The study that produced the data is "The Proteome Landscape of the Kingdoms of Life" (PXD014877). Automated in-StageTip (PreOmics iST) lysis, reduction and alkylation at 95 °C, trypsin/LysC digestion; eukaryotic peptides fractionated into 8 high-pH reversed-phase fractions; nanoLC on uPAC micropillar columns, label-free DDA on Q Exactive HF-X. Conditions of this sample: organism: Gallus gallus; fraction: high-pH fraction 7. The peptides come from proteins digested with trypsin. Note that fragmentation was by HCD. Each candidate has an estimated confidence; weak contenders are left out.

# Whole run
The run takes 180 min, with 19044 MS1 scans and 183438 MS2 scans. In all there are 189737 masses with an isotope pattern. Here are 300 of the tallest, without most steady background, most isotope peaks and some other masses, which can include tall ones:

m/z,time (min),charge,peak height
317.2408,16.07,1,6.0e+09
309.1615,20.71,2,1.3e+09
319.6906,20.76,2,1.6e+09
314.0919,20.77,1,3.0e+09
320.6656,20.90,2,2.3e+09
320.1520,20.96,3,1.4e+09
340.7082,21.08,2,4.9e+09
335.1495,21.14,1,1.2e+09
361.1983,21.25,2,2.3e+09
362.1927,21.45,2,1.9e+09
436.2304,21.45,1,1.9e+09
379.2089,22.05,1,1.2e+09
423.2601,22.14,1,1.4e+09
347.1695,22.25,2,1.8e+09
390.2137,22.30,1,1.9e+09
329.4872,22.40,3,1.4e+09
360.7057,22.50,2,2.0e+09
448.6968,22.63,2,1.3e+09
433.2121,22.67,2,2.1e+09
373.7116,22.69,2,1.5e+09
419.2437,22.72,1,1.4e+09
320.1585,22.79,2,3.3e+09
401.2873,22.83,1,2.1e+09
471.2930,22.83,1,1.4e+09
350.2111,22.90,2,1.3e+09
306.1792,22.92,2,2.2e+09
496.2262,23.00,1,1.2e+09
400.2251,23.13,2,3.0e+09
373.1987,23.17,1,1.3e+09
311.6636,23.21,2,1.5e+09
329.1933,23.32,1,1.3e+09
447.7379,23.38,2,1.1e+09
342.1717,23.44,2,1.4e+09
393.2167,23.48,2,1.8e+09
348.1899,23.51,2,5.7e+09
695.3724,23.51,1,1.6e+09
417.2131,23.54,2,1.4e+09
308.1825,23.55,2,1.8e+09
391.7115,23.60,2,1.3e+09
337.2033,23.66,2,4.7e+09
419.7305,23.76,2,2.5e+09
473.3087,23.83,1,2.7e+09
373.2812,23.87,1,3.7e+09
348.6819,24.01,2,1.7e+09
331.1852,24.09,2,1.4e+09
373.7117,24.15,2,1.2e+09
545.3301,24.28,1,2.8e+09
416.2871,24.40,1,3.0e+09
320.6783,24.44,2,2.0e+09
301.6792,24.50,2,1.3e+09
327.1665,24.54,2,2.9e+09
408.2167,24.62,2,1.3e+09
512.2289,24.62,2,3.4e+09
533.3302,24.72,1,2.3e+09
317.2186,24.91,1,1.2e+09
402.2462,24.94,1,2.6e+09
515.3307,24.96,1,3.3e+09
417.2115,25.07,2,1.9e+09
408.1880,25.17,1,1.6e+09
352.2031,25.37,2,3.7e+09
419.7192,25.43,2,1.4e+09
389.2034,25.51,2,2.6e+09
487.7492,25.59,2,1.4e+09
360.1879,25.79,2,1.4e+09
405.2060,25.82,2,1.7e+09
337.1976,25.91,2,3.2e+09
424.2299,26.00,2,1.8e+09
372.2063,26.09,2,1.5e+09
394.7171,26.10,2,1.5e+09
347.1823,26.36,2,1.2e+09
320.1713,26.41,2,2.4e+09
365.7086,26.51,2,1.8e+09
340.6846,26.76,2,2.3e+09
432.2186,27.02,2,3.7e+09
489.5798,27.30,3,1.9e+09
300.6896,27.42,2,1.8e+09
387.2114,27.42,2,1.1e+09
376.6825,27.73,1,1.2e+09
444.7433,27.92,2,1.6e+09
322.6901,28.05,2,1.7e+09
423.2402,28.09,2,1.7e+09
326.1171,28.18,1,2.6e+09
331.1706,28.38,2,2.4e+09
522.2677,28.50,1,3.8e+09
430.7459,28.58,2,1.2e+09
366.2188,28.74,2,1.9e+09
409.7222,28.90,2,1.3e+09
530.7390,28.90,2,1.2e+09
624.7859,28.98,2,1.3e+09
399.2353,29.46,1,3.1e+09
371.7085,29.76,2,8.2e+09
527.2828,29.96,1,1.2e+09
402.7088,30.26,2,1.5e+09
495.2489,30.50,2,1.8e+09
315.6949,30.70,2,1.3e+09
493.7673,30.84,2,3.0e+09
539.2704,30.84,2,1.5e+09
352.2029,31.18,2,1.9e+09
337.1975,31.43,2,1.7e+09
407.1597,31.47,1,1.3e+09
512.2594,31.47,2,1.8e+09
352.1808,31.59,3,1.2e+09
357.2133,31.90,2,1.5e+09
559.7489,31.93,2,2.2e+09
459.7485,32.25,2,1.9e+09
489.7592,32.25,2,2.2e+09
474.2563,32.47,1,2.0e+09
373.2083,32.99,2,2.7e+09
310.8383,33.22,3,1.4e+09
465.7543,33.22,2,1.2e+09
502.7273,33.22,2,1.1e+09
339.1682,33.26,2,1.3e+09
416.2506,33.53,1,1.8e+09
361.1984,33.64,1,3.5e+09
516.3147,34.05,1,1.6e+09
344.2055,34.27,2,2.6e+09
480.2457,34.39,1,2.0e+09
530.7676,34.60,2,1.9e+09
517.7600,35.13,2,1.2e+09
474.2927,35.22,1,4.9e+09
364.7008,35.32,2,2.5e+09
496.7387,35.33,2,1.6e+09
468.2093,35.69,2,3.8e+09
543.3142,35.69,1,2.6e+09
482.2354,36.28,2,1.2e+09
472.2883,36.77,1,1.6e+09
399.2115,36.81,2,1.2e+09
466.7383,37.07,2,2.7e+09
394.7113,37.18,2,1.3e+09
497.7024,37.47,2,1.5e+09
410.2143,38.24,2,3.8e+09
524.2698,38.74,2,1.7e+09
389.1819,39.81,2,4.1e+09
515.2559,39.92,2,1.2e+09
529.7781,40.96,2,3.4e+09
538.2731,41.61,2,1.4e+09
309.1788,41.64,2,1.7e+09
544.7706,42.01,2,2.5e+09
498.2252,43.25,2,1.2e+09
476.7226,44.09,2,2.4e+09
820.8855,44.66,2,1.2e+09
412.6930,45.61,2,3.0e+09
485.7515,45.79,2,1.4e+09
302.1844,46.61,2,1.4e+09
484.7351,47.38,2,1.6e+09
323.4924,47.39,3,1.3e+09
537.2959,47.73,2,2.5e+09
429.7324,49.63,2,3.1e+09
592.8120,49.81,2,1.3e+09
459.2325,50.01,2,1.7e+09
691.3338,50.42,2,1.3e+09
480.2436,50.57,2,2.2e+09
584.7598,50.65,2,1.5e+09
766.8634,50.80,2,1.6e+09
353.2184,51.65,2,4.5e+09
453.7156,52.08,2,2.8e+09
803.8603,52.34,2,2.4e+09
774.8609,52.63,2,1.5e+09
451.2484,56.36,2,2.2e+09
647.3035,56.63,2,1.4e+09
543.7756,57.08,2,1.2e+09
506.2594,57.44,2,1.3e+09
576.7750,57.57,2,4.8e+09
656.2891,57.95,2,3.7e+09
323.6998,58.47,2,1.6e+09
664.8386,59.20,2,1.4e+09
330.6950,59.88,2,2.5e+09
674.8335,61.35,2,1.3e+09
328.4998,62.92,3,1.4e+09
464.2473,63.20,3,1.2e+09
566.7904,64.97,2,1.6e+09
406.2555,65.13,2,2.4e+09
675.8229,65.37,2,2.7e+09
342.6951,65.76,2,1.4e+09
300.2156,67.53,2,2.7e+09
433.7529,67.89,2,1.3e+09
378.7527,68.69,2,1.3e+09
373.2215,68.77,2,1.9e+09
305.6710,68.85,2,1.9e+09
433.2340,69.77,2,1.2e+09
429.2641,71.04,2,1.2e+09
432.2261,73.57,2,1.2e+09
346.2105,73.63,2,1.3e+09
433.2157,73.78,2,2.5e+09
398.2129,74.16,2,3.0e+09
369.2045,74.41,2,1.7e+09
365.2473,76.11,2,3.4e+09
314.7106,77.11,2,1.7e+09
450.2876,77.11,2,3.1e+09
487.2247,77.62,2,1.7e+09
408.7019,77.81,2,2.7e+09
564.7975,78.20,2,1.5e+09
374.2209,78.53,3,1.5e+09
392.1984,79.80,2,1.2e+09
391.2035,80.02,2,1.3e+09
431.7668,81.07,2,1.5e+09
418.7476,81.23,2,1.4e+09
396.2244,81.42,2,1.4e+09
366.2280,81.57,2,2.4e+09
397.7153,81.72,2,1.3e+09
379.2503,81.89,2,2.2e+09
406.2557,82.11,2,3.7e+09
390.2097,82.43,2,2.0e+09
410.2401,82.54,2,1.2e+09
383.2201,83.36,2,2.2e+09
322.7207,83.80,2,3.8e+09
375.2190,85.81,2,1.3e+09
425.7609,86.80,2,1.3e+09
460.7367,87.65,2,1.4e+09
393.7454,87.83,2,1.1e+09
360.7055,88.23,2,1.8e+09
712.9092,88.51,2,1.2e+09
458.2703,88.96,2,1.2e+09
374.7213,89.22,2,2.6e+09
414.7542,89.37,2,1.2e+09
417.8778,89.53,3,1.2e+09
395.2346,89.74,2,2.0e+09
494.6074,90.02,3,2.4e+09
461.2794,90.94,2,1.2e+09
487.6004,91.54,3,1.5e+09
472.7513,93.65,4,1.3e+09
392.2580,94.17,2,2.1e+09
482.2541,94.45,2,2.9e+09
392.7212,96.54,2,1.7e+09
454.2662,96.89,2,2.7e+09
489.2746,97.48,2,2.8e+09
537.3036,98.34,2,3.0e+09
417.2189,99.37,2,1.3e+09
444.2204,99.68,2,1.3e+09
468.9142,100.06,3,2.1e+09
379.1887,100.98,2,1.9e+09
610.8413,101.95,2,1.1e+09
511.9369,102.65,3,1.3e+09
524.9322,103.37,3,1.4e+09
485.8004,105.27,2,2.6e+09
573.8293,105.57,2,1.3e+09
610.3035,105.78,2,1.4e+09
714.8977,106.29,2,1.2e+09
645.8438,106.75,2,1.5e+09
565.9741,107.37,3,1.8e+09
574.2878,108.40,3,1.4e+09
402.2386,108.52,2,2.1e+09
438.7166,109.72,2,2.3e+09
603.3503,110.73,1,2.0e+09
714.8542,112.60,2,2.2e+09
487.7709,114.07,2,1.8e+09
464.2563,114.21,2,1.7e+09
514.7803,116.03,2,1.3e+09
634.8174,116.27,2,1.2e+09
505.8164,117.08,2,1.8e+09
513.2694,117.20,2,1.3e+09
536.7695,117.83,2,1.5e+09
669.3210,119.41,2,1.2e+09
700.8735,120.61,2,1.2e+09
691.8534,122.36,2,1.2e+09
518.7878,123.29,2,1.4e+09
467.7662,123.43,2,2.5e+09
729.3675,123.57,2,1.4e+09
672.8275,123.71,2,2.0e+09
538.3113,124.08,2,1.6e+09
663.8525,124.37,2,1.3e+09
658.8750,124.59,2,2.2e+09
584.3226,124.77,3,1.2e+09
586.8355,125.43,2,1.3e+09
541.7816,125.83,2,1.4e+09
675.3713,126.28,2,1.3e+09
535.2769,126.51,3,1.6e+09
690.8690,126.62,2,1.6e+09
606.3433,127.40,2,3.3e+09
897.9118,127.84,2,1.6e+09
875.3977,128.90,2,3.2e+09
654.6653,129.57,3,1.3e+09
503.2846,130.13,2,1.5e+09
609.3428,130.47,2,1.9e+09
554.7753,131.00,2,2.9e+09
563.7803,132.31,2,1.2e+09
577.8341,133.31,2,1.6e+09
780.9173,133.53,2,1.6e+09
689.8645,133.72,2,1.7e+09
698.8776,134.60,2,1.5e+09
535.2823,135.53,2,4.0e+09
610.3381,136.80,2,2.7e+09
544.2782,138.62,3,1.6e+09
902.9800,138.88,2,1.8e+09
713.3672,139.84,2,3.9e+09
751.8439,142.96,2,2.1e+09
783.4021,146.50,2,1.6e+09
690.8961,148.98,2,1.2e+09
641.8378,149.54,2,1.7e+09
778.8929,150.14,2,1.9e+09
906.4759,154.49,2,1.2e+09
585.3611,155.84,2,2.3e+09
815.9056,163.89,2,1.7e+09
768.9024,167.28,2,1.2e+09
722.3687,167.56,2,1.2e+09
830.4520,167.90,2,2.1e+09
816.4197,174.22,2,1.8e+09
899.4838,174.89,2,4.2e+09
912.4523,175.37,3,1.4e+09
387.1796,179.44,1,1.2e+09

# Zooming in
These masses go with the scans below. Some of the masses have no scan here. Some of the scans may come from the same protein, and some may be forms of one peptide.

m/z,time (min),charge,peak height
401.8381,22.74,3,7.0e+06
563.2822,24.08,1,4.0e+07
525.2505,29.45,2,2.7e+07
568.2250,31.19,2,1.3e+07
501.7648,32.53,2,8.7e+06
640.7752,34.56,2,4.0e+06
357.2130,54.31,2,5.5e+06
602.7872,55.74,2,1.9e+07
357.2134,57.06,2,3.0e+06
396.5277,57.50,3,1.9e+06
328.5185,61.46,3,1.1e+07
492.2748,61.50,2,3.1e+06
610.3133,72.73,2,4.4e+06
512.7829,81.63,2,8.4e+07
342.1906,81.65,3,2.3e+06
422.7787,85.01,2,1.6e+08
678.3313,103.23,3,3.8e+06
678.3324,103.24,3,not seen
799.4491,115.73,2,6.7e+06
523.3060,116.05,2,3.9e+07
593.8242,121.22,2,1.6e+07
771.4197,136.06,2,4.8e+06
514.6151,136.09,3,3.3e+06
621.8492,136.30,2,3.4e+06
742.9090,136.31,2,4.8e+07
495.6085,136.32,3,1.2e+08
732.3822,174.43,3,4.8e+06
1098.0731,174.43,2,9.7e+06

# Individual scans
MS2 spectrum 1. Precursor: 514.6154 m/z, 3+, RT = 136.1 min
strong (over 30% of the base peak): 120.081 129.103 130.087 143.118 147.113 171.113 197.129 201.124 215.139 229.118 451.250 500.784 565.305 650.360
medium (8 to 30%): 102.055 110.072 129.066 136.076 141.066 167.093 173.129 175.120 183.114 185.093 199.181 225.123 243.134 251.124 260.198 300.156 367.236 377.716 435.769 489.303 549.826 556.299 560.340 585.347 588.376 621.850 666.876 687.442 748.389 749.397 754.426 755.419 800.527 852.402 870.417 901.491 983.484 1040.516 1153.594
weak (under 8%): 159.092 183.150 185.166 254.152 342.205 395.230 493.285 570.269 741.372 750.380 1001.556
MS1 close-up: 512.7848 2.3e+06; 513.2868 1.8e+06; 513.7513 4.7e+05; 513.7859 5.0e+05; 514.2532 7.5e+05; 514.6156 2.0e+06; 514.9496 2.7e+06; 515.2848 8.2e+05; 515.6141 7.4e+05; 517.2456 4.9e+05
Fragment annotation:
- 102.055: a(1)
- 110.072: imm(H)
- 120.081: imm(F)
- 129.066: AG internal
- 129.103: y(1)-H2O
- 130.087: y(1)-NH3
- 143.118: LG-CO internal
- 147.113: y(1)
- 171.113: LG internal
- 201.124: EV-CO internal
- 215.139: a(2)
- 225.123: b(2)-H2O
- 229.118: EV internal
- 243.134: b(2)
- 260.198: y(2)
- 300.156: b(3)
- 342.205: LEV internal
- 377.716: y(7)²⁺
- 395.230: b(4)-H2O
- 451.250: y(8)²⁺
- 489.303: y(5)
- 500.784: y(9)²⁺
- 556.299: y(10)-H2O²⁺
- 560.340: y(6)
- 565.305: y(10)²⁺
- 570.269: EVFH(cam) internal
- 621.850: y(11)²⁺
- 650.360: y(12)²⁺
- 754.426: y(7)
- 901.491: y(8)
ID: ELGLEVFH(cam)AGTALK
Conf.: 90%

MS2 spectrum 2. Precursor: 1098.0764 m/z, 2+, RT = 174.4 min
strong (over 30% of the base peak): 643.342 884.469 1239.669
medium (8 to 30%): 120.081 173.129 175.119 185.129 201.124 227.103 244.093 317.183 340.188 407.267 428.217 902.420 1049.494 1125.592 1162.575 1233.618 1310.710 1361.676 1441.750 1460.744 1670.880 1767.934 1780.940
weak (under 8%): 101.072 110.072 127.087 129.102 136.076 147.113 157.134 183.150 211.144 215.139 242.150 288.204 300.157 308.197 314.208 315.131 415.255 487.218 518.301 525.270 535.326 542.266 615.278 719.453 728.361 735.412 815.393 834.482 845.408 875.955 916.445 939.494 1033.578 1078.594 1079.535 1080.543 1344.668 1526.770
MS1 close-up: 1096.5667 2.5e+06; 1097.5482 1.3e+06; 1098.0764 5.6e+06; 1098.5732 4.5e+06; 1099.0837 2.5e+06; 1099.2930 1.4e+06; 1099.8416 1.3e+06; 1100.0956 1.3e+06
Fragment annotation:
- 101.072: imm(Q)
- 120.081: imm(F)
- 157.134: a(2)
- 175.119: y(1)
- 183.150: PL-CO internal
- 185.129: b(2)
- 211.144: PL internal
- 227.103: PE internal
- 244.093: DQ internal
- 288.204: y(2)
- 300.157: b(3)
- 308.197: PPL internal
- 315.131: ADQ internal
- 407.267: PPLV internal
- 428.217: b(4)
- 525.270: b(5)
- 535.326: PPLVQ internal
- 643.342: y(5)
- 735.412: b(7)
- 815.393: y(7)
- 834.482: b(8)
- 875.955: y(16)-NH3²⁺
- 884.469: y(16)²⁺
- 902.420: y(8)
- 939.494: y(17)-H2O²⁺
- 1033.578: b(10)
- 1049.494: y(9)
- 1162.575: y(10)
- 1233.618: y(11)
- 1361.676: y(12)
- 1460.744: y(13)
- 1670.880: y(15)
- 1767.934: y(16)
ID: LADQPPLVQAIFSGDPEEIR
Conf.: 90%

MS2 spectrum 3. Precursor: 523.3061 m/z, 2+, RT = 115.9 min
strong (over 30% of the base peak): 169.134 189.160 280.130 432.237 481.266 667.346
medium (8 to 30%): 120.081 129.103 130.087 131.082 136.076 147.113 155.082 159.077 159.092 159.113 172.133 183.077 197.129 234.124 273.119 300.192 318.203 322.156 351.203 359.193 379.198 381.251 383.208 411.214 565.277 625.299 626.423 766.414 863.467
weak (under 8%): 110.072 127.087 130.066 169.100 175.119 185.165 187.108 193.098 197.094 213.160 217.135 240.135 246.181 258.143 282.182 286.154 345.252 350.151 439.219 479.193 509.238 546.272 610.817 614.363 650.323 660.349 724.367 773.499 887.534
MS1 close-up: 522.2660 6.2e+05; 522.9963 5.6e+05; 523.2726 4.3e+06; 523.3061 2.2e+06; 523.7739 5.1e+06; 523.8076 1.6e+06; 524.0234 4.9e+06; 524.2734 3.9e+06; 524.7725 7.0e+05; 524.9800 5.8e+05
Fragment annotation:
- 120.081: imm(F)
- 129.103: y(1)-H2O
- 130.087: y(1)-NH3
- 131.082: a(2)
- 147.113: y(1)
- 159.077: b(2)
- 246.181: y(2)
- 273.119: b(3)
- 345.252: y(3)
- 626.423: y(6)
- 773.499: y(7)
- 887.534: y(8)
ID: SANFPALVVK
Conf.: 85%
Alternative assignments: another sequence or form (confidence 15%)

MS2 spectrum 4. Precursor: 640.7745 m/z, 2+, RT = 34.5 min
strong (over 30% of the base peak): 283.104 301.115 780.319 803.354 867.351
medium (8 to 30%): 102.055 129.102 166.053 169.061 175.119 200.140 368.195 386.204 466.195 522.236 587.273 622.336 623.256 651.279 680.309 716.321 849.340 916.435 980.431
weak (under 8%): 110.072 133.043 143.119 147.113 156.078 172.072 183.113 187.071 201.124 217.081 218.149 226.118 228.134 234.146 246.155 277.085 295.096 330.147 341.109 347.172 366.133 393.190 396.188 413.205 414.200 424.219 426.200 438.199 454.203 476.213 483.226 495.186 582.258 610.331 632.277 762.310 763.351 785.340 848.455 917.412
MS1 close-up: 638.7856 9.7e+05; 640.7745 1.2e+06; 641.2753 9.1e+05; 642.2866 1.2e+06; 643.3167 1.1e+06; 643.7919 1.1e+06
Fragment annotation:
- 102.055: a(1)
- 169.061: b(2)-H2O
- 172.072: GN internal
- 175.119: y(1)
- 183.113: LS-H2O internal
- 187.071: b(2)
- 200.140: NL-CO internal
- 201.124: LS internal
- 217.081: SE internal
- 228.134: NL internal
- 246.155: y(2)
- 277.085: EM(ox) internal
- 283.104: b(3)-H2O
- 301.115: b(3)
- 386.204: a(4)
- 393.190: y(3)
- 396.188: b(4)-H2O
- 414.200: b(4)
- 483.226: b(5)-H2O
- 522.236: y(4)
- 651.279: y(5)
- 716.321: y(6)-CH4SO
- 762.310: y(6)-H2O
- 780.319: y(6)
- 803.354: y(7)-CH4SO
- 849.340: y(7)-H2O
- 867.351: y(7)
- 916.435: y(8)-CH4SO
- 980.431: y(8)
ID: EGNLSEEEM(ox)AR
Conf.: 99%

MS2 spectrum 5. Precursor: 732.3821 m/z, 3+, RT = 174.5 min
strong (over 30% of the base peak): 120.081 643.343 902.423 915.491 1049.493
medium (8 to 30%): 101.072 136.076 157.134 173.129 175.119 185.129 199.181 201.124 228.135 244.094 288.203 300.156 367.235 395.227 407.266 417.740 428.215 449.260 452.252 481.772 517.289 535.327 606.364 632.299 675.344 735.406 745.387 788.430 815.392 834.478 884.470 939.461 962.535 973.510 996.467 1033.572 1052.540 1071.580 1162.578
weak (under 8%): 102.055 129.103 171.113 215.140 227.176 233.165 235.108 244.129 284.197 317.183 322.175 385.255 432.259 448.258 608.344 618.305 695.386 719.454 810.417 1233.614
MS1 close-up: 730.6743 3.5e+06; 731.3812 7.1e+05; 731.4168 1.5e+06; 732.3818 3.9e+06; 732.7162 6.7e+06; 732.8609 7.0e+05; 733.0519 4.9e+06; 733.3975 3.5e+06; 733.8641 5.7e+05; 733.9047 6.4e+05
Same neutral mass as scan 2, at another charge and at about the same time. Shared peaks include that scan's y(2), y(5), y(7), y(8), y(9), y(10), y(11) and y(16)²⁺.
Fragment annotation:
- 101.072: imm(Q)
- 102.055: imm(E)
- 120.081: imm(F)
- 157.134: a(2)
- 175.119: y(1)
- 185.129: b(2)
- 228.135: VQ internal
- 235.108: FS internal
- 244.094: DQ internal
- 288.203: y(2)
- 300.156: b(3)
- 322.175: y(5)²⁺
- 407.266: PPLV internal
- 428.215: b(4)
- 535.327: PPLVQ internal
- 606.364: PPLVQA internal
- 643.343: y(5)
- 735.406: b(7)
- 815.392: y(7)
- 834.478: b(8)
- 884.470: y(16)²⁺
- 902.423: y(8)
- 962.535: b(9)
- 1033.572: b(10)
- 1049.493: y(9)
- 1162.578: y(10)
- 1233.614: y(11)
ID: LADQPPLVQAIFSGDPEEIR
Conf.: 99%
Likely co-fragmented peptide: IGELLEDFYPIR, 2+, precursor 732.89. Ions: b(2) 171.113, y(3) 385.255, y(5) 695.386, y(6) 810.417, y(7) 939.461, y(8) 1052.540

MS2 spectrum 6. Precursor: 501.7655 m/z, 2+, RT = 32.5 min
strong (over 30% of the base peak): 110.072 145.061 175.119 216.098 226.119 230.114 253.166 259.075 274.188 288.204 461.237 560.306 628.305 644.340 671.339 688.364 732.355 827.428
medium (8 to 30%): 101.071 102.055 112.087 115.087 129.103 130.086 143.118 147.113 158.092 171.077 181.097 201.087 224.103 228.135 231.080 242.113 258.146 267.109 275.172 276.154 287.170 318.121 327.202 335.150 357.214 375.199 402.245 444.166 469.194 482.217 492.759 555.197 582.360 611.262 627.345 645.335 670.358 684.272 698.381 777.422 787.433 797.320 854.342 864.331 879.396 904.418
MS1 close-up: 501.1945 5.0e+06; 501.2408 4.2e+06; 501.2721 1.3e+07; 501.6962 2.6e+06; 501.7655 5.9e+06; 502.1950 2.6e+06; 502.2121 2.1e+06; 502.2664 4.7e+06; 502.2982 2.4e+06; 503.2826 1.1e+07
Fragment annotation:
- 101.071: imm(Q)
- 102.055: imm(E)
- 129.103: y(1)-H2O
- 130.086: y(1)-NH3
- 145.061: b(2)
- 147.113: y(1)
- 216.098: b(3)
- 228.135: GAV internal
- 258.146: y(3)-NH3
- 275.172: y(3)
- 327.202: VQV internal
- 461.237: y(5)
- 492.759: precursor-H2O²⁺
- 560.306: y(6)
- 670.358: y(7)-H2O
- 671.339: y(7)-NH3
- 688.364: y(7)
- 787.433: y(8)
ID: SGAVQVGEAGK
Conf.: 99%

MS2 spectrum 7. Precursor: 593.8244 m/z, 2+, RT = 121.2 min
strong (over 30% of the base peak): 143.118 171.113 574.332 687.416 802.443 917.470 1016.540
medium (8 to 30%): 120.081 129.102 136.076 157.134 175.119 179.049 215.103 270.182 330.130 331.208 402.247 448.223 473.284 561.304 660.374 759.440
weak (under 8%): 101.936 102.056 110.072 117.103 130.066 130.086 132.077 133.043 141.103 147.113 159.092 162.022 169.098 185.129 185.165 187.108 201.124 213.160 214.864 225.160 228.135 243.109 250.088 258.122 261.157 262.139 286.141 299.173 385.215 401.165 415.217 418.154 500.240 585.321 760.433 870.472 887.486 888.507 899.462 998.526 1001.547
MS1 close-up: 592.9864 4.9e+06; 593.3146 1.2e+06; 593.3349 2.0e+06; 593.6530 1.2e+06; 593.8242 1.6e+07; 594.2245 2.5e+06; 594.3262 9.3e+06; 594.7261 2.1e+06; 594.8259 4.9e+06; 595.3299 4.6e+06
Fragment annotation:
- 143.118: a(2)
- 171.113: b(2)
- 175.119: y(1)
- 185.165: IV-CO internal
- 187.108: VD-CO internal
- 213.160: IV internal
- 215.103: VD internal
- 228.135: AGV internal
- 270.182: b(3)
- 299.173: AAGV internal
- 330.130: VDD internal
- 331.208: y(3)
- 402.247: y(4)
- 473.284: y(5)
- 500.240: b(5)
- 574.332: y(6)
- 687.416: y(7)
- 802.443: y(8)
- 899.462: y(9)-H2O
- 917.470: y(9)
- 998.526: y(10)-H2O
- 1016.540: y(10)
ID: GIVDDLTAAGVR
Conf.: 99%

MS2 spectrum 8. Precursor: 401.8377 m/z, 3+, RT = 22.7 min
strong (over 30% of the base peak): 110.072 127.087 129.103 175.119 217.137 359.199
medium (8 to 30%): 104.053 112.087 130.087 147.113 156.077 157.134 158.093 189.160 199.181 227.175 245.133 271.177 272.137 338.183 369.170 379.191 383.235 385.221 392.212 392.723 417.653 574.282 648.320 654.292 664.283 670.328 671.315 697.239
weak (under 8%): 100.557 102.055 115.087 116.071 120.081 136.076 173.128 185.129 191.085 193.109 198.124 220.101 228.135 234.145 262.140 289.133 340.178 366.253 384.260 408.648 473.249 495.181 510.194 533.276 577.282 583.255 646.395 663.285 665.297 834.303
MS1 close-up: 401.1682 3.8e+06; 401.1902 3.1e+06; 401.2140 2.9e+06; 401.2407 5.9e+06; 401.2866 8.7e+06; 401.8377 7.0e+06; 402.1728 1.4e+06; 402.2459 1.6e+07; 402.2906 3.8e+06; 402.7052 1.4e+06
Fragment annotation:
- 110.072: imm(H)
- 112.087: imm(R-NH3)
- 157.134: a(2)
- 158.093: y(1)-NH3
- 175.119: y(1)
- 185.129: b(2)
- 245.133: b(5)-H2O²⁺
- 271.177: a(3)
- 408.648: y(6)-H2O²⁺
- 417.653: y(6)²⁺
- 495.181: y(3)
- 510.194: y(8)²⁺
- 697.239: y(5)
- 834.303: y(6)
ID: ALNAHSDC(cam)C(cam)R
Conf.: 98%

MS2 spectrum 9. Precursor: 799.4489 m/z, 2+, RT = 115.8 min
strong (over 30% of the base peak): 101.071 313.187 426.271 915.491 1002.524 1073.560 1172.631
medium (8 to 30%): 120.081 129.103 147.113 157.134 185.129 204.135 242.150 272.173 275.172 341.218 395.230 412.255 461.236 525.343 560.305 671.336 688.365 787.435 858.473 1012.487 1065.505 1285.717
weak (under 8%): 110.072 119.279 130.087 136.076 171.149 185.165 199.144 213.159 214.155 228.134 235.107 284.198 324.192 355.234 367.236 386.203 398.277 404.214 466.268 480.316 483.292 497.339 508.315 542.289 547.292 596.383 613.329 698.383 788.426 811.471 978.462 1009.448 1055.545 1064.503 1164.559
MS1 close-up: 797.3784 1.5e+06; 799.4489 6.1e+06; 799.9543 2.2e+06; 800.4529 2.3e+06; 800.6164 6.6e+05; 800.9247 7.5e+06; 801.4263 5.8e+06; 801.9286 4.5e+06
Against scan 6, the neutral mass is about 595.37 Da heavier. Shared peaks include that scan's y(1), y(3), y(5), y(6), y(7) and y(8). Moved by the same mass: scan 6's b(3) to 811.471 (b(9) here).
Fragment annotation:
- 101.071: imm(Q)
- 129.103: y(1)-H2O
- 130.087: y(1)-NH3
- 147.113: y(1)
- 157.134: a(2)
- 185.129: b(2)
- 185.165: LV-CO internal
- 204.135: y(2)
- 213.159: LV internal
- 214.155: LQ-CO internal
- 228.134: VQ internal
- 242.150: LQ internal
- 275.172: y(3)
- 284.198: LVA internal
- 313.187: b(3)
- 341.218: QLV internal
- 355.234: LQL internal
- 386.203: y(4)-H2O
- 398.277: a(4)
- 404.214: y(4)
- 412.255: QLVA internal
- 426.271: b(4)
- 461.236: y(5)
- 508.315: b(5)-NH3
- 525.343: b(5)
- 542.289: y(6)-H2O
- 560.305: y(6)
- 596.383: b(6)
- 671.336: y(7)-NH3
- 688.365: y(7)
- 698.383: y(15)-H2O²⁺
- 787.435: y(8)
- 811.471: b(9)
- 858.473: y(9)
- 915.491: y(10)
- 1002.524: y(11)
- 1055.545: y(12)-H2O
- 1073.560: y(12)
- 1172.631: y(13)
- 1285.717: y(14)
ID: ALQLVASGAVQVGEAGK
Conf.: 99%

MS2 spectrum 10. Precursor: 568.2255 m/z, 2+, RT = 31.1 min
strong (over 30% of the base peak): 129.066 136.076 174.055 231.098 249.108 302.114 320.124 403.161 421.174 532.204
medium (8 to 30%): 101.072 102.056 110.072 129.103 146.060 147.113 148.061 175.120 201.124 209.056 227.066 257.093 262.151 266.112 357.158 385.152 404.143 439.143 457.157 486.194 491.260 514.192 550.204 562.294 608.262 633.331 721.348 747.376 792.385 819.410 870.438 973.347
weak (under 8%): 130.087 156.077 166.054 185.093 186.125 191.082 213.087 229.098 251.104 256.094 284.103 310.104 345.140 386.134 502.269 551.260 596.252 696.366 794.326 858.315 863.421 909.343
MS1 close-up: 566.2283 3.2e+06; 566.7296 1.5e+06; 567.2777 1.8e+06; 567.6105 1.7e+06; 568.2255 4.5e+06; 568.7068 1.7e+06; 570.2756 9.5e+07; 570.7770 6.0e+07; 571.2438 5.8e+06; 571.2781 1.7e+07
Fragment annotation: nothing assigned
ID: unidentified

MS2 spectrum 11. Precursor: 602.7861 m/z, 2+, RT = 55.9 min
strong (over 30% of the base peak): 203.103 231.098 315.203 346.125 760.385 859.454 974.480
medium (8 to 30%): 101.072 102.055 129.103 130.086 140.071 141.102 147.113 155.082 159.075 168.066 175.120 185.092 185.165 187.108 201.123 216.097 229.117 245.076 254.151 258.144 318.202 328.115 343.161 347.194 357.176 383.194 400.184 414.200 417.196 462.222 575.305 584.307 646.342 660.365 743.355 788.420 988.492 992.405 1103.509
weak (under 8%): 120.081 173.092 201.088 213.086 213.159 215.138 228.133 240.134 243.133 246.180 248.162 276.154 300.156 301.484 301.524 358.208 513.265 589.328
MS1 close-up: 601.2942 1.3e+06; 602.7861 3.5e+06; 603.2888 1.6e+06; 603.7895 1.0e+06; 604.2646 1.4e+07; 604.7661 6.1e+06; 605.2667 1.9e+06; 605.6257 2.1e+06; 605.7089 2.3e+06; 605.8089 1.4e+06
Fragment annotation:
- 102.055: imm(E)
- 129.103: y(1)-H2O
- 130.086: y(1)-NH3
- 147.113: y(1)
- 173.092: AE-CO internal
- 201.088: AE internal
- 201.123: LD-CO internal
- 203.103: a(2)
- 213.086: b(2)-H2O
- 229.117: LD internal
- 231.098: b(2)
- 245.076: ED internal
- 258.144: y(2)-H2O
- 276.154: y(2)
- 300.156: ALD internal
- 328.115: b(3)-H2O
- 346.125: b(3)
- 347.194: y(3)
- 400.184: DVNA internal
- 414.200: NALD internal
- 462.222: y(4)
- 575.305: y(5)
- 646.342: y(6)
- 743.355: b(7)
- 760.385: y(7)
- 859.454: y(8)
- 974.480: y(9)
ID: TEDVNALDAEK
Conf.: 99%

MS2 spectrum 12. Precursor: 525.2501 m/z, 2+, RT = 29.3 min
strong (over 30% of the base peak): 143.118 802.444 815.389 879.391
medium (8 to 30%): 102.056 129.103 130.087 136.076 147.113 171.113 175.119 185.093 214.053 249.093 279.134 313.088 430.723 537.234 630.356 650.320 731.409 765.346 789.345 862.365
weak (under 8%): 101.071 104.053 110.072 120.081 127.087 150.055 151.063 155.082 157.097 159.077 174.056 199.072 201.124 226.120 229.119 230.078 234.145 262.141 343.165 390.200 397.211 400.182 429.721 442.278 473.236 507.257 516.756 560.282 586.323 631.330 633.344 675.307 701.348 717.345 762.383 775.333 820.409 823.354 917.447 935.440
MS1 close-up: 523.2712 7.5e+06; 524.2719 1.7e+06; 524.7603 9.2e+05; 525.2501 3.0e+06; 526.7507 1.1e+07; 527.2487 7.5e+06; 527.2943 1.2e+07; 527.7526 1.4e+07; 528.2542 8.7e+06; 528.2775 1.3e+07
Fragment annotation:
- 101.071: imm(Q)
- 104.053: imm(M)
- 129.103: y(1)-H2O
- 130.087: y(1)-NH3
- 143.118: a(2)
- 147.113: y(1)
- 171.113: b(2)
- 262.141: y(2)
- 390.200: y(3)
- 400.182: b(4)
- 473.236: y(4)-CH4SO
- 537.234: y(4)
- 586.323: y(5)-CH4SO
- 650.320: y(5)
- 701.348: y(6)-CH4SO
- 765.346: y(6)
- 815.389: y(7)-CH4SO
- 862.365: y(7)-NH3
- 879.391: y(7)
ID: AVNDIM(ox)QDK
Conf.: 99%

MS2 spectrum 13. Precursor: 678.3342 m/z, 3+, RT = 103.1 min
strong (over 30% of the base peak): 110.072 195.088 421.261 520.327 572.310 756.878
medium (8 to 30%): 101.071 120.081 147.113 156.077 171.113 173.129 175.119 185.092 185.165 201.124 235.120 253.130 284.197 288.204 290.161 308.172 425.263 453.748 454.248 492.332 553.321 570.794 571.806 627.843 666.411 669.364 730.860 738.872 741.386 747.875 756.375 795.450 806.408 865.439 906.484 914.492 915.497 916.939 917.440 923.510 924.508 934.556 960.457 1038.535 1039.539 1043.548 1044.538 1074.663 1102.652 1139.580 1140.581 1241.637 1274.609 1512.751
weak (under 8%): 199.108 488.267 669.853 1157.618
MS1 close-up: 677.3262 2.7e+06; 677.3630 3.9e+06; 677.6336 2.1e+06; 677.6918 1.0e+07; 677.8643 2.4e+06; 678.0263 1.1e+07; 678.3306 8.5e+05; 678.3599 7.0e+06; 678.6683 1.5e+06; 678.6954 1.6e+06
Fragment annotation:
- 101.071: imm(Q)
- 110.072: imm(H)
- 120.081: imm(F)
- 173.129: a(2)
- 175.119: y(1)
- 201.124: b(2)
- 730.860: y(13)²⁺
- 741.386: b(8)-H2O
- 865.439: y(7)
- 916.939: y(17)²⁺
- 917.440: y(17)²⁺ iso1
- 960.457: b(10)
- 1274.609: y(11)
ID: ISN(deam)SAVSVSNHAALAQFC(cam)R
Conf.: 30%
Alternative assignments: another sequence or form (confidence 70%)

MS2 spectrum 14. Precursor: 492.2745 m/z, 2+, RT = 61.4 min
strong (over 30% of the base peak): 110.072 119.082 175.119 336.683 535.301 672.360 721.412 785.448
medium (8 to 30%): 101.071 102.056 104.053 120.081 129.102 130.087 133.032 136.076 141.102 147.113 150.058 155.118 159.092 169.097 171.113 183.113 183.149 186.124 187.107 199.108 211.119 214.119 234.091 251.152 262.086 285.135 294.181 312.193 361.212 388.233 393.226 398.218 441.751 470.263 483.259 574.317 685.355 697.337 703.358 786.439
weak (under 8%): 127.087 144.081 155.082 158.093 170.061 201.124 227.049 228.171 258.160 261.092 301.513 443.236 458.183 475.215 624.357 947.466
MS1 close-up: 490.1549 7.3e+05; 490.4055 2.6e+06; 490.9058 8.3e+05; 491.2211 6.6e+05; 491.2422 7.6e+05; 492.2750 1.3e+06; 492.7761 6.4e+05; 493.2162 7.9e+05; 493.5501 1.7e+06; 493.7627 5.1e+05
Fragment annotation:
- 110.072: imm(H)
- 120.081: imm(F)
- 158.093: y(1)-NH3
- 171.113: a(2)
- 175.119: y(1)
- 199.108: b(2)
- 214.119: AAA internal
- 251.152: LH internal
- 285.135: HF internal
- 294.181: b(3)-H2O
- 312.193: b(3)
- 336.683: y(6)²⁺
- 388.233: y(4)
- 393.226: y(7)²⁺
- 398.218: LHF internal
- 441.751: y(8)²⁺
- 535.301: y(5)
- 672.360: y(6)
- 785.448: y(7)
ID: TPLHFAAAR
Conf.: 99%

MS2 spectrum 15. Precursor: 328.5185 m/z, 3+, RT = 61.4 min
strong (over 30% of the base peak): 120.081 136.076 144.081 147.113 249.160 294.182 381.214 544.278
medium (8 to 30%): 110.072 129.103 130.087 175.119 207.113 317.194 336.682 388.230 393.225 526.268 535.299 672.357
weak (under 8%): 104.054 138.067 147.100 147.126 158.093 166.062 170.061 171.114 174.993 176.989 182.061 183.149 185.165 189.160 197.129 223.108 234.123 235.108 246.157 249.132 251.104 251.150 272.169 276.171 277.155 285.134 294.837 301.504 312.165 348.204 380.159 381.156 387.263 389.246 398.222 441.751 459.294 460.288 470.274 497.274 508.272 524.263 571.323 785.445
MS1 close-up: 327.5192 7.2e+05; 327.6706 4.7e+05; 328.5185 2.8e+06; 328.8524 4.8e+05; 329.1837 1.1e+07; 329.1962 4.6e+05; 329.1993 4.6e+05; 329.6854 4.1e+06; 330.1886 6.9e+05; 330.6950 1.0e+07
Same neutral mass as scan 14, at another charge and at about the same time. The peaks in common include that scan's y(1), y(4), y(5), y(6), y(6)²⁺, y(7), y(7)²⁺ and y(8)²⁺.
Fragment annotation:
- 110.072: imm(H)
- 120.081: imm(F)
- 158.093: y(1)-NH3
- 171.114: a(2)
- 175.119: y(1)
- 246.157: y(2)
- 294.182: b(3)-H2O
- 294.837: y(8)³⁺
- 317.194: y(3)
- 336.682: y(6)²⁺
- 348.204: PLH internal
- 388.230: y(4)
- 393.225: y(7)²⁺
- 398.222: LHF internal
- 441.751: y(8)²⁺
- 535.299: y(5)
- 672.357: y(6)
- 785.445: y(7)
ID: TPLHFAAAR
Conf.: 99%

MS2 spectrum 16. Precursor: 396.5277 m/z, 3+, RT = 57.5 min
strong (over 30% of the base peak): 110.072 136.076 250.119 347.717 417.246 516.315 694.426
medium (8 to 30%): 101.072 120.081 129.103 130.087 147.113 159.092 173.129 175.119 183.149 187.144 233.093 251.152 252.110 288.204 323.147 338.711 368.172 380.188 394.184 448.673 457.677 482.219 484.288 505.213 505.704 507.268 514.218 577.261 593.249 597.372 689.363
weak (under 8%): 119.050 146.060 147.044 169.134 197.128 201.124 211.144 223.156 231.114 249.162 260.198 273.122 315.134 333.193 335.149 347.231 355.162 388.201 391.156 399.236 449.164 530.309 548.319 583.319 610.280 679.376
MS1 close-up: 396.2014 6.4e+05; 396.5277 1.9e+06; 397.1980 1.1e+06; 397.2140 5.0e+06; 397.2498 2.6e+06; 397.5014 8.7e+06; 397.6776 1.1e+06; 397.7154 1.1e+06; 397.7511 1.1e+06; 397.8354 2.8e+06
Fragment annotation:
- 101.072: imm(Q)
- 110.072: imm(H)
- 120.081: imm(F)
- 175.119: y(1)
- 252.110: b(2)
- 323.147: b(3)
- 335.149: y(2)
- 394.184: b(4)
- 482.219: y(3)
- 507.268: b(5)
- 593.249: y(4)-NH3
- 610.280: y(4)
ID: NHAALAQFC(cam)R
Conf.: 95%

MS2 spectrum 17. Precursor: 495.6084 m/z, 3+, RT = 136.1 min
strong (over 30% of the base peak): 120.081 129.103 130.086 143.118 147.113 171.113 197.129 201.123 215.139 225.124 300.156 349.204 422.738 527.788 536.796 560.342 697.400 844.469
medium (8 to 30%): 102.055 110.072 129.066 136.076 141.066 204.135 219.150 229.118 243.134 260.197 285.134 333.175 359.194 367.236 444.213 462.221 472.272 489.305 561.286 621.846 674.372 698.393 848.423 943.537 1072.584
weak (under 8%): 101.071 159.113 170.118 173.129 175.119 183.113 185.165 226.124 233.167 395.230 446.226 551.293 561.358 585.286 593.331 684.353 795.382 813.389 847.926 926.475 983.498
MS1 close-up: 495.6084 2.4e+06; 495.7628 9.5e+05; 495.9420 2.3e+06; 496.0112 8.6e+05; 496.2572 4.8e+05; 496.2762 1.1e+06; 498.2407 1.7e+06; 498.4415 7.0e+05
Against scan 1, the neutral mass is about 57.02 Da lighter. Shared peaks include that scan's b(2), b(3), y(1), y(2), y(5) and y(6). Moved by the same mass, divided by the ion's charge: scan 1's y(7) to 697.400, y(7)²⁺ to 349.204, y(8) to 844.469, y(8)²⁺ to 422.738, y(9)²⁺ to 472.272.
Fragment annotation:
- 101.071: AG-CO internal
- 102.055: a(1)
- 110.072: imm(H)
- 120.081: imm(F)
- 129.066: AG internal
- 129.103: y(1)-H2O
- 130.086: y(1)-NH3
- 143.118: LG-CO internal
- 147.113: y(1)
- 171.113: LG internal
- 201.123: EV-CO internal
- 215.139: a(2)
- 225.124: b(2)-H2O
- 229.118: EV internal
- 243.134: b(2)
- 260.197: y(2)
- 285.134: FH internal
- 300.156: b(3)
- 349.204: y(7)²⁺
- 395.230: b(4)-H2O
- 422.738: y(8)²⁺
- 472.272: y(9)²⁺
- 489.305: y(5)
- 527.788: y(10)-H2O²⁺
- 536.796: y(10)²⁺
- 560.342: y(6)
- 593.331: y(11)²⁺
- 621.846: y(12)²⁺
- 697.400: y(7)
- 844.469: y(8)
- 943.537: y(9)
- 1072.584: y(10)
ID: ELGLEVFHAGTALK
Conf.: 99%

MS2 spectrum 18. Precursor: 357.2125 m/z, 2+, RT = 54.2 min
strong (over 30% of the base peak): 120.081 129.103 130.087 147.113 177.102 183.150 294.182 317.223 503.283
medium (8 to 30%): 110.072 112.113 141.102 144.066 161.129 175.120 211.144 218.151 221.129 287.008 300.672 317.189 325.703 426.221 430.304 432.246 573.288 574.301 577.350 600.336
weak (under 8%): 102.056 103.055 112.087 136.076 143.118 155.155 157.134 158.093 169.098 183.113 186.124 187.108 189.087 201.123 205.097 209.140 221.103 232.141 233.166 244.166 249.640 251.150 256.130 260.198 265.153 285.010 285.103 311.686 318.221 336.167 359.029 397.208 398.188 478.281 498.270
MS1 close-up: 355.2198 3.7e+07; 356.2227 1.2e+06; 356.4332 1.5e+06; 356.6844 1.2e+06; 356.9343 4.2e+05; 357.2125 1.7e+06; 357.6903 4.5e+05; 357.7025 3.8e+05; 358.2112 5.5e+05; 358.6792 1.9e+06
Fragment annotation:
- 129.103: y(1)-H2O
- 130.087: y(1)-NH3
- 147.113: y(1)
- 183.150: a(2)
- 201.123: y(2)-NH3
- 211.144: b(2)
- 218.151: y(2)
- 300.672: y(6)²⁺
- 317.223: y(3)
- 397.208: b(4)
- 432.246: y(4)
- 503.283: y(5)
- 600.336: y(6)
ID: LPADVAK
Conf.: 50%
Alternative assignments: IPADVAK (confidence 50%)
These differ only by I and L, which have the same mass.

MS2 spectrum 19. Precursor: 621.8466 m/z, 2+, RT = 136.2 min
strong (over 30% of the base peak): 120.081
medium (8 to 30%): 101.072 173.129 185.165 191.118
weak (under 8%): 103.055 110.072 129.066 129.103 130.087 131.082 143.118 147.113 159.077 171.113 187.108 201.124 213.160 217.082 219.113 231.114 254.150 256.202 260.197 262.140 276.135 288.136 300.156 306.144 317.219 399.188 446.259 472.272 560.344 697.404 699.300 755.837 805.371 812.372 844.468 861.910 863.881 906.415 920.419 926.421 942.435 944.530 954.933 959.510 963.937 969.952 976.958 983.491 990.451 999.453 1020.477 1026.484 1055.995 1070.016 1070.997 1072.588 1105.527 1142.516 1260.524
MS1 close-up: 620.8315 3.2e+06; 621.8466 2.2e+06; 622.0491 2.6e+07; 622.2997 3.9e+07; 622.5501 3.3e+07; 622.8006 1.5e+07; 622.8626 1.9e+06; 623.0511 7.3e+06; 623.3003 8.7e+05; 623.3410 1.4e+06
Relative to scan 17, the neutral mass is about 242.12 Da lighter. The two peak together, so the shorter may have broken off the longer in the ion source. Shared peaks include scan 17's y(1), y(2), y(6), y(7), y(8), y(9)²⁺ and y(10).
Fragment annotation:
- 101.072: AG-CO internal
- 110.072: imm(H)
- 120.081: imm(F)
- 129.066: AG internal
- 129.103: y(1)-H2O
- 130.087: y(1)-NH3
- 131.082: GT-CO internal
- 143.118: a(2)
- 147.113: y(1)
- 159.077: GT internal
- 171.113: b(2)
- 260.197: y(2)
- 300.156: b(3)
- 472.272: y(9)²⁺
- 560.344: y(6)
- 697.404: y(7)
- 844.468: y(8)
- 983.491: b(10)
- 1072.588: y(10)
ID: GLEVFHAGTALK
Conf.: 90%

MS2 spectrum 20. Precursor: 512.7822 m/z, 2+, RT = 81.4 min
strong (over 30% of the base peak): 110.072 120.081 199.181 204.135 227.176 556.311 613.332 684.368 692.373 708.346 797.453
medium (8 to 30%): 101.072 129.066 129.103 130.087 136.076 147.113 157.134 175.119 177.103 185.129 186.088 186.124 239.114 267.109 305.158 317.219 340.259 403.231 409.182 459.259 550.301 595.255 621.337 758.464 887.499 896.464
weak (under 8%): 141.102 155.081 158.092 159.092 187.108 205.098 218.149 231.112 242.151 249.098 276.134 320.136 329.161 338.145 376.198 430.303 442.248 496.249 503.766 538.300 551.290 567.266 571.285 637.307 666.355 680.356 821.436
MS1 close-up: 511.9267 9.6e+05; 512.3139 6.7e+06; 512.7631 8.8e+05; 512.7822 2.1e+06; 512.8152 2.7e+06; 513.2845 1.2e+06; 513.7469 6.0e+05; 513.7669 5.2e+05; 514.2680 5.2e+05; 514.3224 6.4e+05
Fragment annotation:
- 110.072: imm(H)
- 129.103: y(1)-H2O
- 130.087: y(1)-NH3
- 147.113: y(1)
- 159.092: imm(W)
- 186.124: y(2)-H2O
- 187.108: y(2)-NH3
- 204.135: y(2)
- 205.098: b(4)²⁺
- 239.114: a(2)
- 249.098: b(2)-H2O
- 267.109: b(2)
- 317.219: y(3)
- 320.136: b(3)-H2O
- 329.161: AAW internal
- 338.145: b(3)
- 409.182: b(4)
- 430.303: y(4)
- 442.248: AAWL internal
- 680.356: a(6)
- 708.346: b(6)
- 758.464: y(7)
- 821.436: b(7)
- 887.499: y(8)
ID: HEAAWLIGK
Conf.: 99%

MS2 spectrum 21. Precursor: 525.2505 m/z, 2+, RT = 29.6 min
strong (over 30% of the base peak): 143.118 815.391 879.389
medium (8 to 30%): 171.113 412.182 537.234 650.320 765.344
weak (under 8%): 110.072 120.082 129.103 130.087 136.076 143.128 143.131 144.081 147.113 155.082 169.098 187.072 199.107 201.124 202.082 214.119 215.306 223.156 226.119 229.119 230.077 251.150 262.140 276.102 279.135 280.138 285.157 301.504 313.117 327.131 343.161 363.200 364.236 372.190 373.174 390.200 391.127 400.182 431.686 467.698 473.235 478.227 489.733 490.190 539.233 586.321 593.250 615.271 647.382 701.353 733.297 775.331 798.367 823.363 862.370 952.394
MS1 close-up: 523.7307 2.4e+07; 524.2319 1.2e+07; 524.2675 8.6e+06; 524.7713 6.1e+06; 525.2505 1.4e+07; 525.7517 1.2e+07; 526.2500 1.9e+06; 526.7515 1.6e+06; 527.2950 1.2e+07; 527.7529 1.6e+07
Same precursor as scan 12 and at about the same time. Shared peaks include scan 12's b(4), y(1), y(2), y(3), y(4), y(5), y(6) and y(7).
Fragment annotation:
- 129.103: y(1)-H2O
- 130.087: y(1)-NH3
- 143.118: a(2)
- 147.113: y(1)
- 171.113: b(2)
- 201.124: DI-CO internal
- 202.082: ND-CO internal
- 214.119: VN internal
- 229.119: DI internal
- 230.077: ND internal
- 262.140: y(2)
- 276.102: M(ox)Q internal
- 285.157: b(3)
- 343.161: NDI internal
- 372.190: y(3)-H2O
- 373.174: y(3)-NH3
- 390.200: y(3)
- 391.127: M(ox)QD internal
- 400.182: b(4)
- 431.686: y(7)-NH3²⁺
- 473.235: y(4)-CH4SO
- 489.733: y(8)²⁺
- 537.234: y(4)
- 586.321: y(5)-CH4SO
- 650.320: y(5)
- 765.344: y(6)
- 815.391: y(7)-CH4SO
- 862.370: y(7)-NH3
- 879.389: y(7)
ID: AVNDIM(ox)QDK
Conf.: 99%

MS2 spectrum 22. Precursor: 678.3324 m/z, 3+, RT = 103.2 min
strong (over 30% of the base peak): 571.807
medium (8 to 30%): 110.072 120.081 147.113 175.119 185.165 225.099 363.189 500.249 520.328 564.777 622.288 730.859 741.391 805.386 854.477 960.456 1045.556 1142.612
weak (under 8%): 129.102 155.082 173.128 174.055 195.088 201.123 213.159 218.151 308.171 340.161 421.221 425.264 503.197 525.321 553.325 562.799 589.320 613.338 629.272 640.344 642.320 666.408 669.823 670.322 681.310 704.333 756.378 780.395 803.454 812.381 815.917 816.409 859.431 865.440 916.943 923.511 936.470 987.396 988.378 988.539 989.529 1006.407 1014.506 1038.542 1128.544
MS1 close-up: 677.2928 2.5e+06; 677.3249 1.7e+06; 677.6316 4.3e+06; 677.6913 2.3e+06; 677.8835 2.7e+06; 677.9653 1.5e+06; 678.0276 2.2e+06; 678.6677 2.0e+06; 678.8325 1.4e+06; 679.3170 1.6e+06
Fragment annotation:
- 110.072: imm(H)
- 120.081: imm(F)
- 173.128: a(2)
- 175.119: y(1)
- 201.123: b(2)
- 642.320: b(7)-H2O
- 681.310: y(5)
- 730.859: y(13)²⁺
- 741.391: b(8)-H2O
- 780.395: y(14)²⁺
- 815.917: y(15)²⁺
- 859.431: y(16)²⁺
- 865.440: y(7)
- 916.943: y(17)²⁺
- 936.470: y(8)
- 960.456: b(10)
ID: ISN(deam)SAVSVSNHAALAQFC(cam)R
Conf.: 90%

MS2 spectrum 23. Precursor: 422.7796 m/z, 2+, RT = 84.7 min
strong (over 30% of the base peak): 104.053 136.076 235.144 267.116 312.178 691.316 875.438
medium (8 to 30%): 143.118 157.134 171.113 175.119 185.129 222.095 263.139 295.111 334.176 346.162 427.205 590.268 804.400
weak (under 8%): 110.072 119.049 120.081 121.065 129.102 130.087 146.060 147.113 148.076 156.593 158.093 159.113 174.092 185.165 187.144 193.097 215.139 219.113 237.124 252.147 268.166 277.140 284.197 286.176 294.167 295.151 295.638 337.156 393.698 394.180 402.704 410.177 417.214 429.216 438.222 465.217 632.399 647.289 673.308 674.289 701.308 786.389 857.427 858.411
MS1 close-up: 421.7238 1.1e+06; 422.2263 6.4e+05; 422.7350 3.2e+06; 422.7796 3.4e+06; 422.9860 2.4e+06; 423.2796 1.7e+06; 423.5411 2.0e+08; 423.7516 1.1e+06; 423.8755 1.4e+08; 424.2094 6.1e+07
Fragment annotation: nothing assigned
ID: unknown

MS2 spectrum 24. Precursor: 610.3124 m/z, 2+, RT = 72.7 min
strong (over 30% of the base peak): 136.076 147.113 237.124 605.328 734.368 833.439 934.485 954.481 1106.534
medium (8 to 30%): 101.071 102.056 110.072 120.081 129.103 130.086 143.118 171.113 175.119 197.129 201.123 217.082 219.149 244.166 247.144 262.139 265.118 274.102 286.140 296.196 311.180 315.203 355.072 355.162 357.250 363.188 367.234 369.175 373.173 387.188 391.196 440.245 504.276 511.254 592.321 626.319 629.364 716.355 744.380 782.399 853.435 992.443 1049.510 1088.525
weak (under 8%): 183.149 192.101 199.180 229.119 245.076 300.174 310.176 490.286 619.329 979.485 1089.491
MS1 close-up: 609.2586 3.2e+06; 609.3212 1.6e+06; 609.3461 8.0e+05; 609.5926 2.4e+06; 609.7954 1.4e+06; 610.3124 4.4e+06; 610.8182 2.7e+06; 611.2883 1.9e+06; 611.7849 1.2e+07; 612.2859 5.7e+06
Fragment annotation:
- 102.056: imm(E)
- 143.118: a(2)
- 171.113: b(2)
- 175.119: y(1)
- 201.123: TV internal
- 217.082: DT internal
- 229.119: VE internal
- 274.102: GDT internal
- 286.140: b(3)
- 369.175: b(4)-H2O
- 373.173: GDTV internal
- 387.188: b(4)
- 391.196: y(3)
- 504.276: y(4)
- 605.328: y(5)
- 716.355: b(7)
- 734.368: y(6)
- 833.439: y(7)
- 934.485: y(8)
- 1049.510: y(9)
- 1088.525: y(10)-H2O
- 1106.534: y(10)
ID: IGDTVETLSER
Conf.: 99%
Likely co-fragmented peptide: TYTAYETLEK, 2+, precursor 609.80. Ions: y(1) 147.113, b(2) 265.118, y(4) 490.286, y(5) 619.329, y(6) 782.399, y(7) 853.435, y(8) 954.481

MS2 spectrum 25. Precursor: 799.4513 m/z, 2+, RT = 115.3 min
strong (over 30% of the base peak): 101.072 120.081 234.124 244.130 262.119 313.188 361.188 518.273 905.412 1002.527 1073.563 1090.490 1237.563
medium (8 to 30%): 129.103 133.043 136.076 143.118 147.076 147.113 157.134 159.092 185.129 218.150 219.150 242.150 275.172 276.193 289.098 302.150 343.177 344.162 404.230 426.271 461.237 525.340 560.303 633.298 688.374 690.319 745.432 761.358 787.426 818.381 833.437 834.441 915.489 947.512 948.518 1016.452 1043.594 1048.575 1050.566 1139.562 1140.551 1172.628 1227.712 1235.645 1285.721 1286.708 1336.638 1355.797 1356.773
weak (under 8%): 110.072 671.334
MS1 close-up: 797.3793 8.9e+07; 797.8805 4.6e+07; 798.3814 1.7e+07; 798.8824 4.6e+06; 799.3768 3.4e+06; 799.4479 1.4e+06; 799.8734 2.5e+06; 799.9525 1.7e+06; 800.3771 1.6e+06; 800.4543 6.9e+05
Same precursor as scan 9. Shared peaks include that scan's y(6), y(7), y(8), y(10), y(11), y(12), y(13) and y(14).
Fragment annotation:
- 101.072: imm(Q)
- 129.103: y(1)-H2O
- 147.113: y(1)
- 157.134: a(2)
- 185.129: b(2)
- 275.172: y(3)
- 313.188: b(3)
- 426.271: b(4)
- 461.237: y(5)
- 525.340: b(5)
- 560.303: y(6)
- 671.334: y(7)-NH3
- 688.374: y(7)
- 787.426: y(8)
- 915.489: y(10)
- 1002.527: y(11)
- 1073.563: y(12)
- 1172.628: y(13)
- 1285.721: y(14)
ID: ALQLVASGAVQVGEAGK
Conf.: 99%

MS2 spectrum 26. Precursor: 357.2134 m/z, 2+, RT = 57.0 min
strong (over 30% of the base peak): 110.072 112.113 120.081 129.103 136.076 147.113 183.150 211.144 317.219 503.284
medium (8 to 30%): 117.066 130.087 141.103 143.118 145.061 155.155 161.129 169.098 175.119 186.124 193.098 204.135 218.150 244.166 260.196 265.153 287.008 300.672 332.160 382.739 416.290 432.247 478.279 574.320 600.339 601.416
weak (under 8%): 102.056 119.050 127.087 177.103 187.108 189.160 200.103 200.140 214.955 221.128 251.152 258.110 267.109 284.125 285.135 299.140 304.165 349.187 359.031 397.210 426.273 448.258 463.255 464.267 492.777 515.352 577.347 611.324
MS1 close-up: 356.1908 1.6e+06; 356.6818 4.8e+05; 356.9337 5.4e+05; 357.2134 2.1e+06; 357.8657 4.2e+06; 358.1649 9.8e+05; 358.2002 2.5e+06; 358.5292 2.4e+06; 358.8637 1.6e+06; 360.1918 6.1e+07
Fragment annotation:
- 129.103: y(1)-H2O
- 130.087: y(1)-NH3
- 147.113: y(1)
- 183.150: a(2)
- 200.140: y(2)-H2O
- 211.144: b(2)
- 218.150: y(2)
- 284.125: PAD internal
- 300.672: y(6)²⁺
- 317.219: y(3)
- 397.210: b(4)
- 432.247: y(4)
- 503.284: y(5)
- 600.339: y(6)
ID: LPADVAK
Conf.: 50%
Alternative assignments: IPADVAK (confidence 50%)
These differ only by I and L, which have the same mass.

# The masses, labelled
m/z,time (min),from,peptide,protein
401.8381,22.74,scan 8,ALNAHSDC(cam)C(cam)R,ANKRD44
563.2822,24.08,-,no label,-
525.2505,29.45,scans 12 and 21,AVNDIM(ox)QDK,GART
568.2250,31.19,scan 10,no label,-
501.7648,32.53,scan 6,SGAVQVGEAGK,GART
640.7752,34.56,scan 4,EGNLSEEEM(ox)AR,GART
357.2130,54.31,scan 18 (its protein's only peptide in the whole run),LPADVAK (I or L uncertain),Plum (H5ZV05) (rests on one peptide)
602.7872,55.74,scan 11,TEDVNALDAEK,ANKRD44
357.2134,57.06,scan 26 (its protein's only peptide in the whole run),LPADVAK (I or L uncertain),Plum (H5ZV05) (rests on one peptide)
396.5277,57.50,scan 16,NHAALAQFC(cam)R,GART
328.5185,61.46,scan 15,TPLHFAAAR,ANKRD44
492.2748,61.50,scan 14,TPLHFAAAR,ANKRD44
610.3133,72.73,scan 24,IGDTVETLSER,GART
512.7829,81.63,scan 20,HEAAWLIGK,GART
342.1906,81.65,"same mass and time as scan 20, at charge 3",HEAAWLIGK,GART
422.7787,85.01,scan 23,no label,-
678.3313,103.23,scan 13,ISN(deam)SAVSVSNHAALAQFC(cam)R (only a guess),"GART, if the peptide is right"
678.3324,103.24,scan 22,ISN(deam)SAVSVSNHAALAQFC(cam)R,GART
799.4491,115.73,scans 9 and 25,ALQLVASGAVQVGEAGK,GART
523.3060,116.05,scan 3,SANFPALVVK,GART
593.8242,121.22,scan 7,GIVDDLTAAGVR,GART
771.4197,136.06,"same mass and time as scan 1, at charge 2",ELGLEVFH(cam)AGTALK,GART
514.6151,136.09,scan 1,ELGLEVFH(cam)AGTALK,GART
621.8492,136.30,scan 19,GLEVFHAGTALK,GART
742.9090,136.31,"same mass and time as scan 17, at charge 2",ELGLEVFHAGTALK,GART
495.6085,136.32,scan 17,ELGLEVFHAGTALK,GART
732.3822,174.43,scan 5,LADQPPLVQAIFSGDPEEIR,ANKRD44
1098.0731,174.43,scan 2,LADQPPLVQAIFSGDPEEIR,ANKRD44

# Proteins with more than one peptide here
- Scans 1, 3, 4, 6, 7, 9, 12, 16, 17, 19, 20, 21, 22, 24 and 25: 12 peptides of Trifunctional purine biosynthetic protein adenosine-3 (GART, P21872). These scans cover residues 45-63, 81-92, 139-148, 170-178, 362-375, 718-728, 755-763, 961-971 and 983-999 of its 1003 residues. Scan 13 may belong here too.
- Scans 2, 5, 8, 11, 14 and 15: 4 peptides of Serine/threonine-protein phosphatase 6 regulatory ankyrin repeat subunit B (ANKRD44, Q5F478). These scans cover residues 6-25, 31-41, 380-389 and 735-743 of its 990 residues.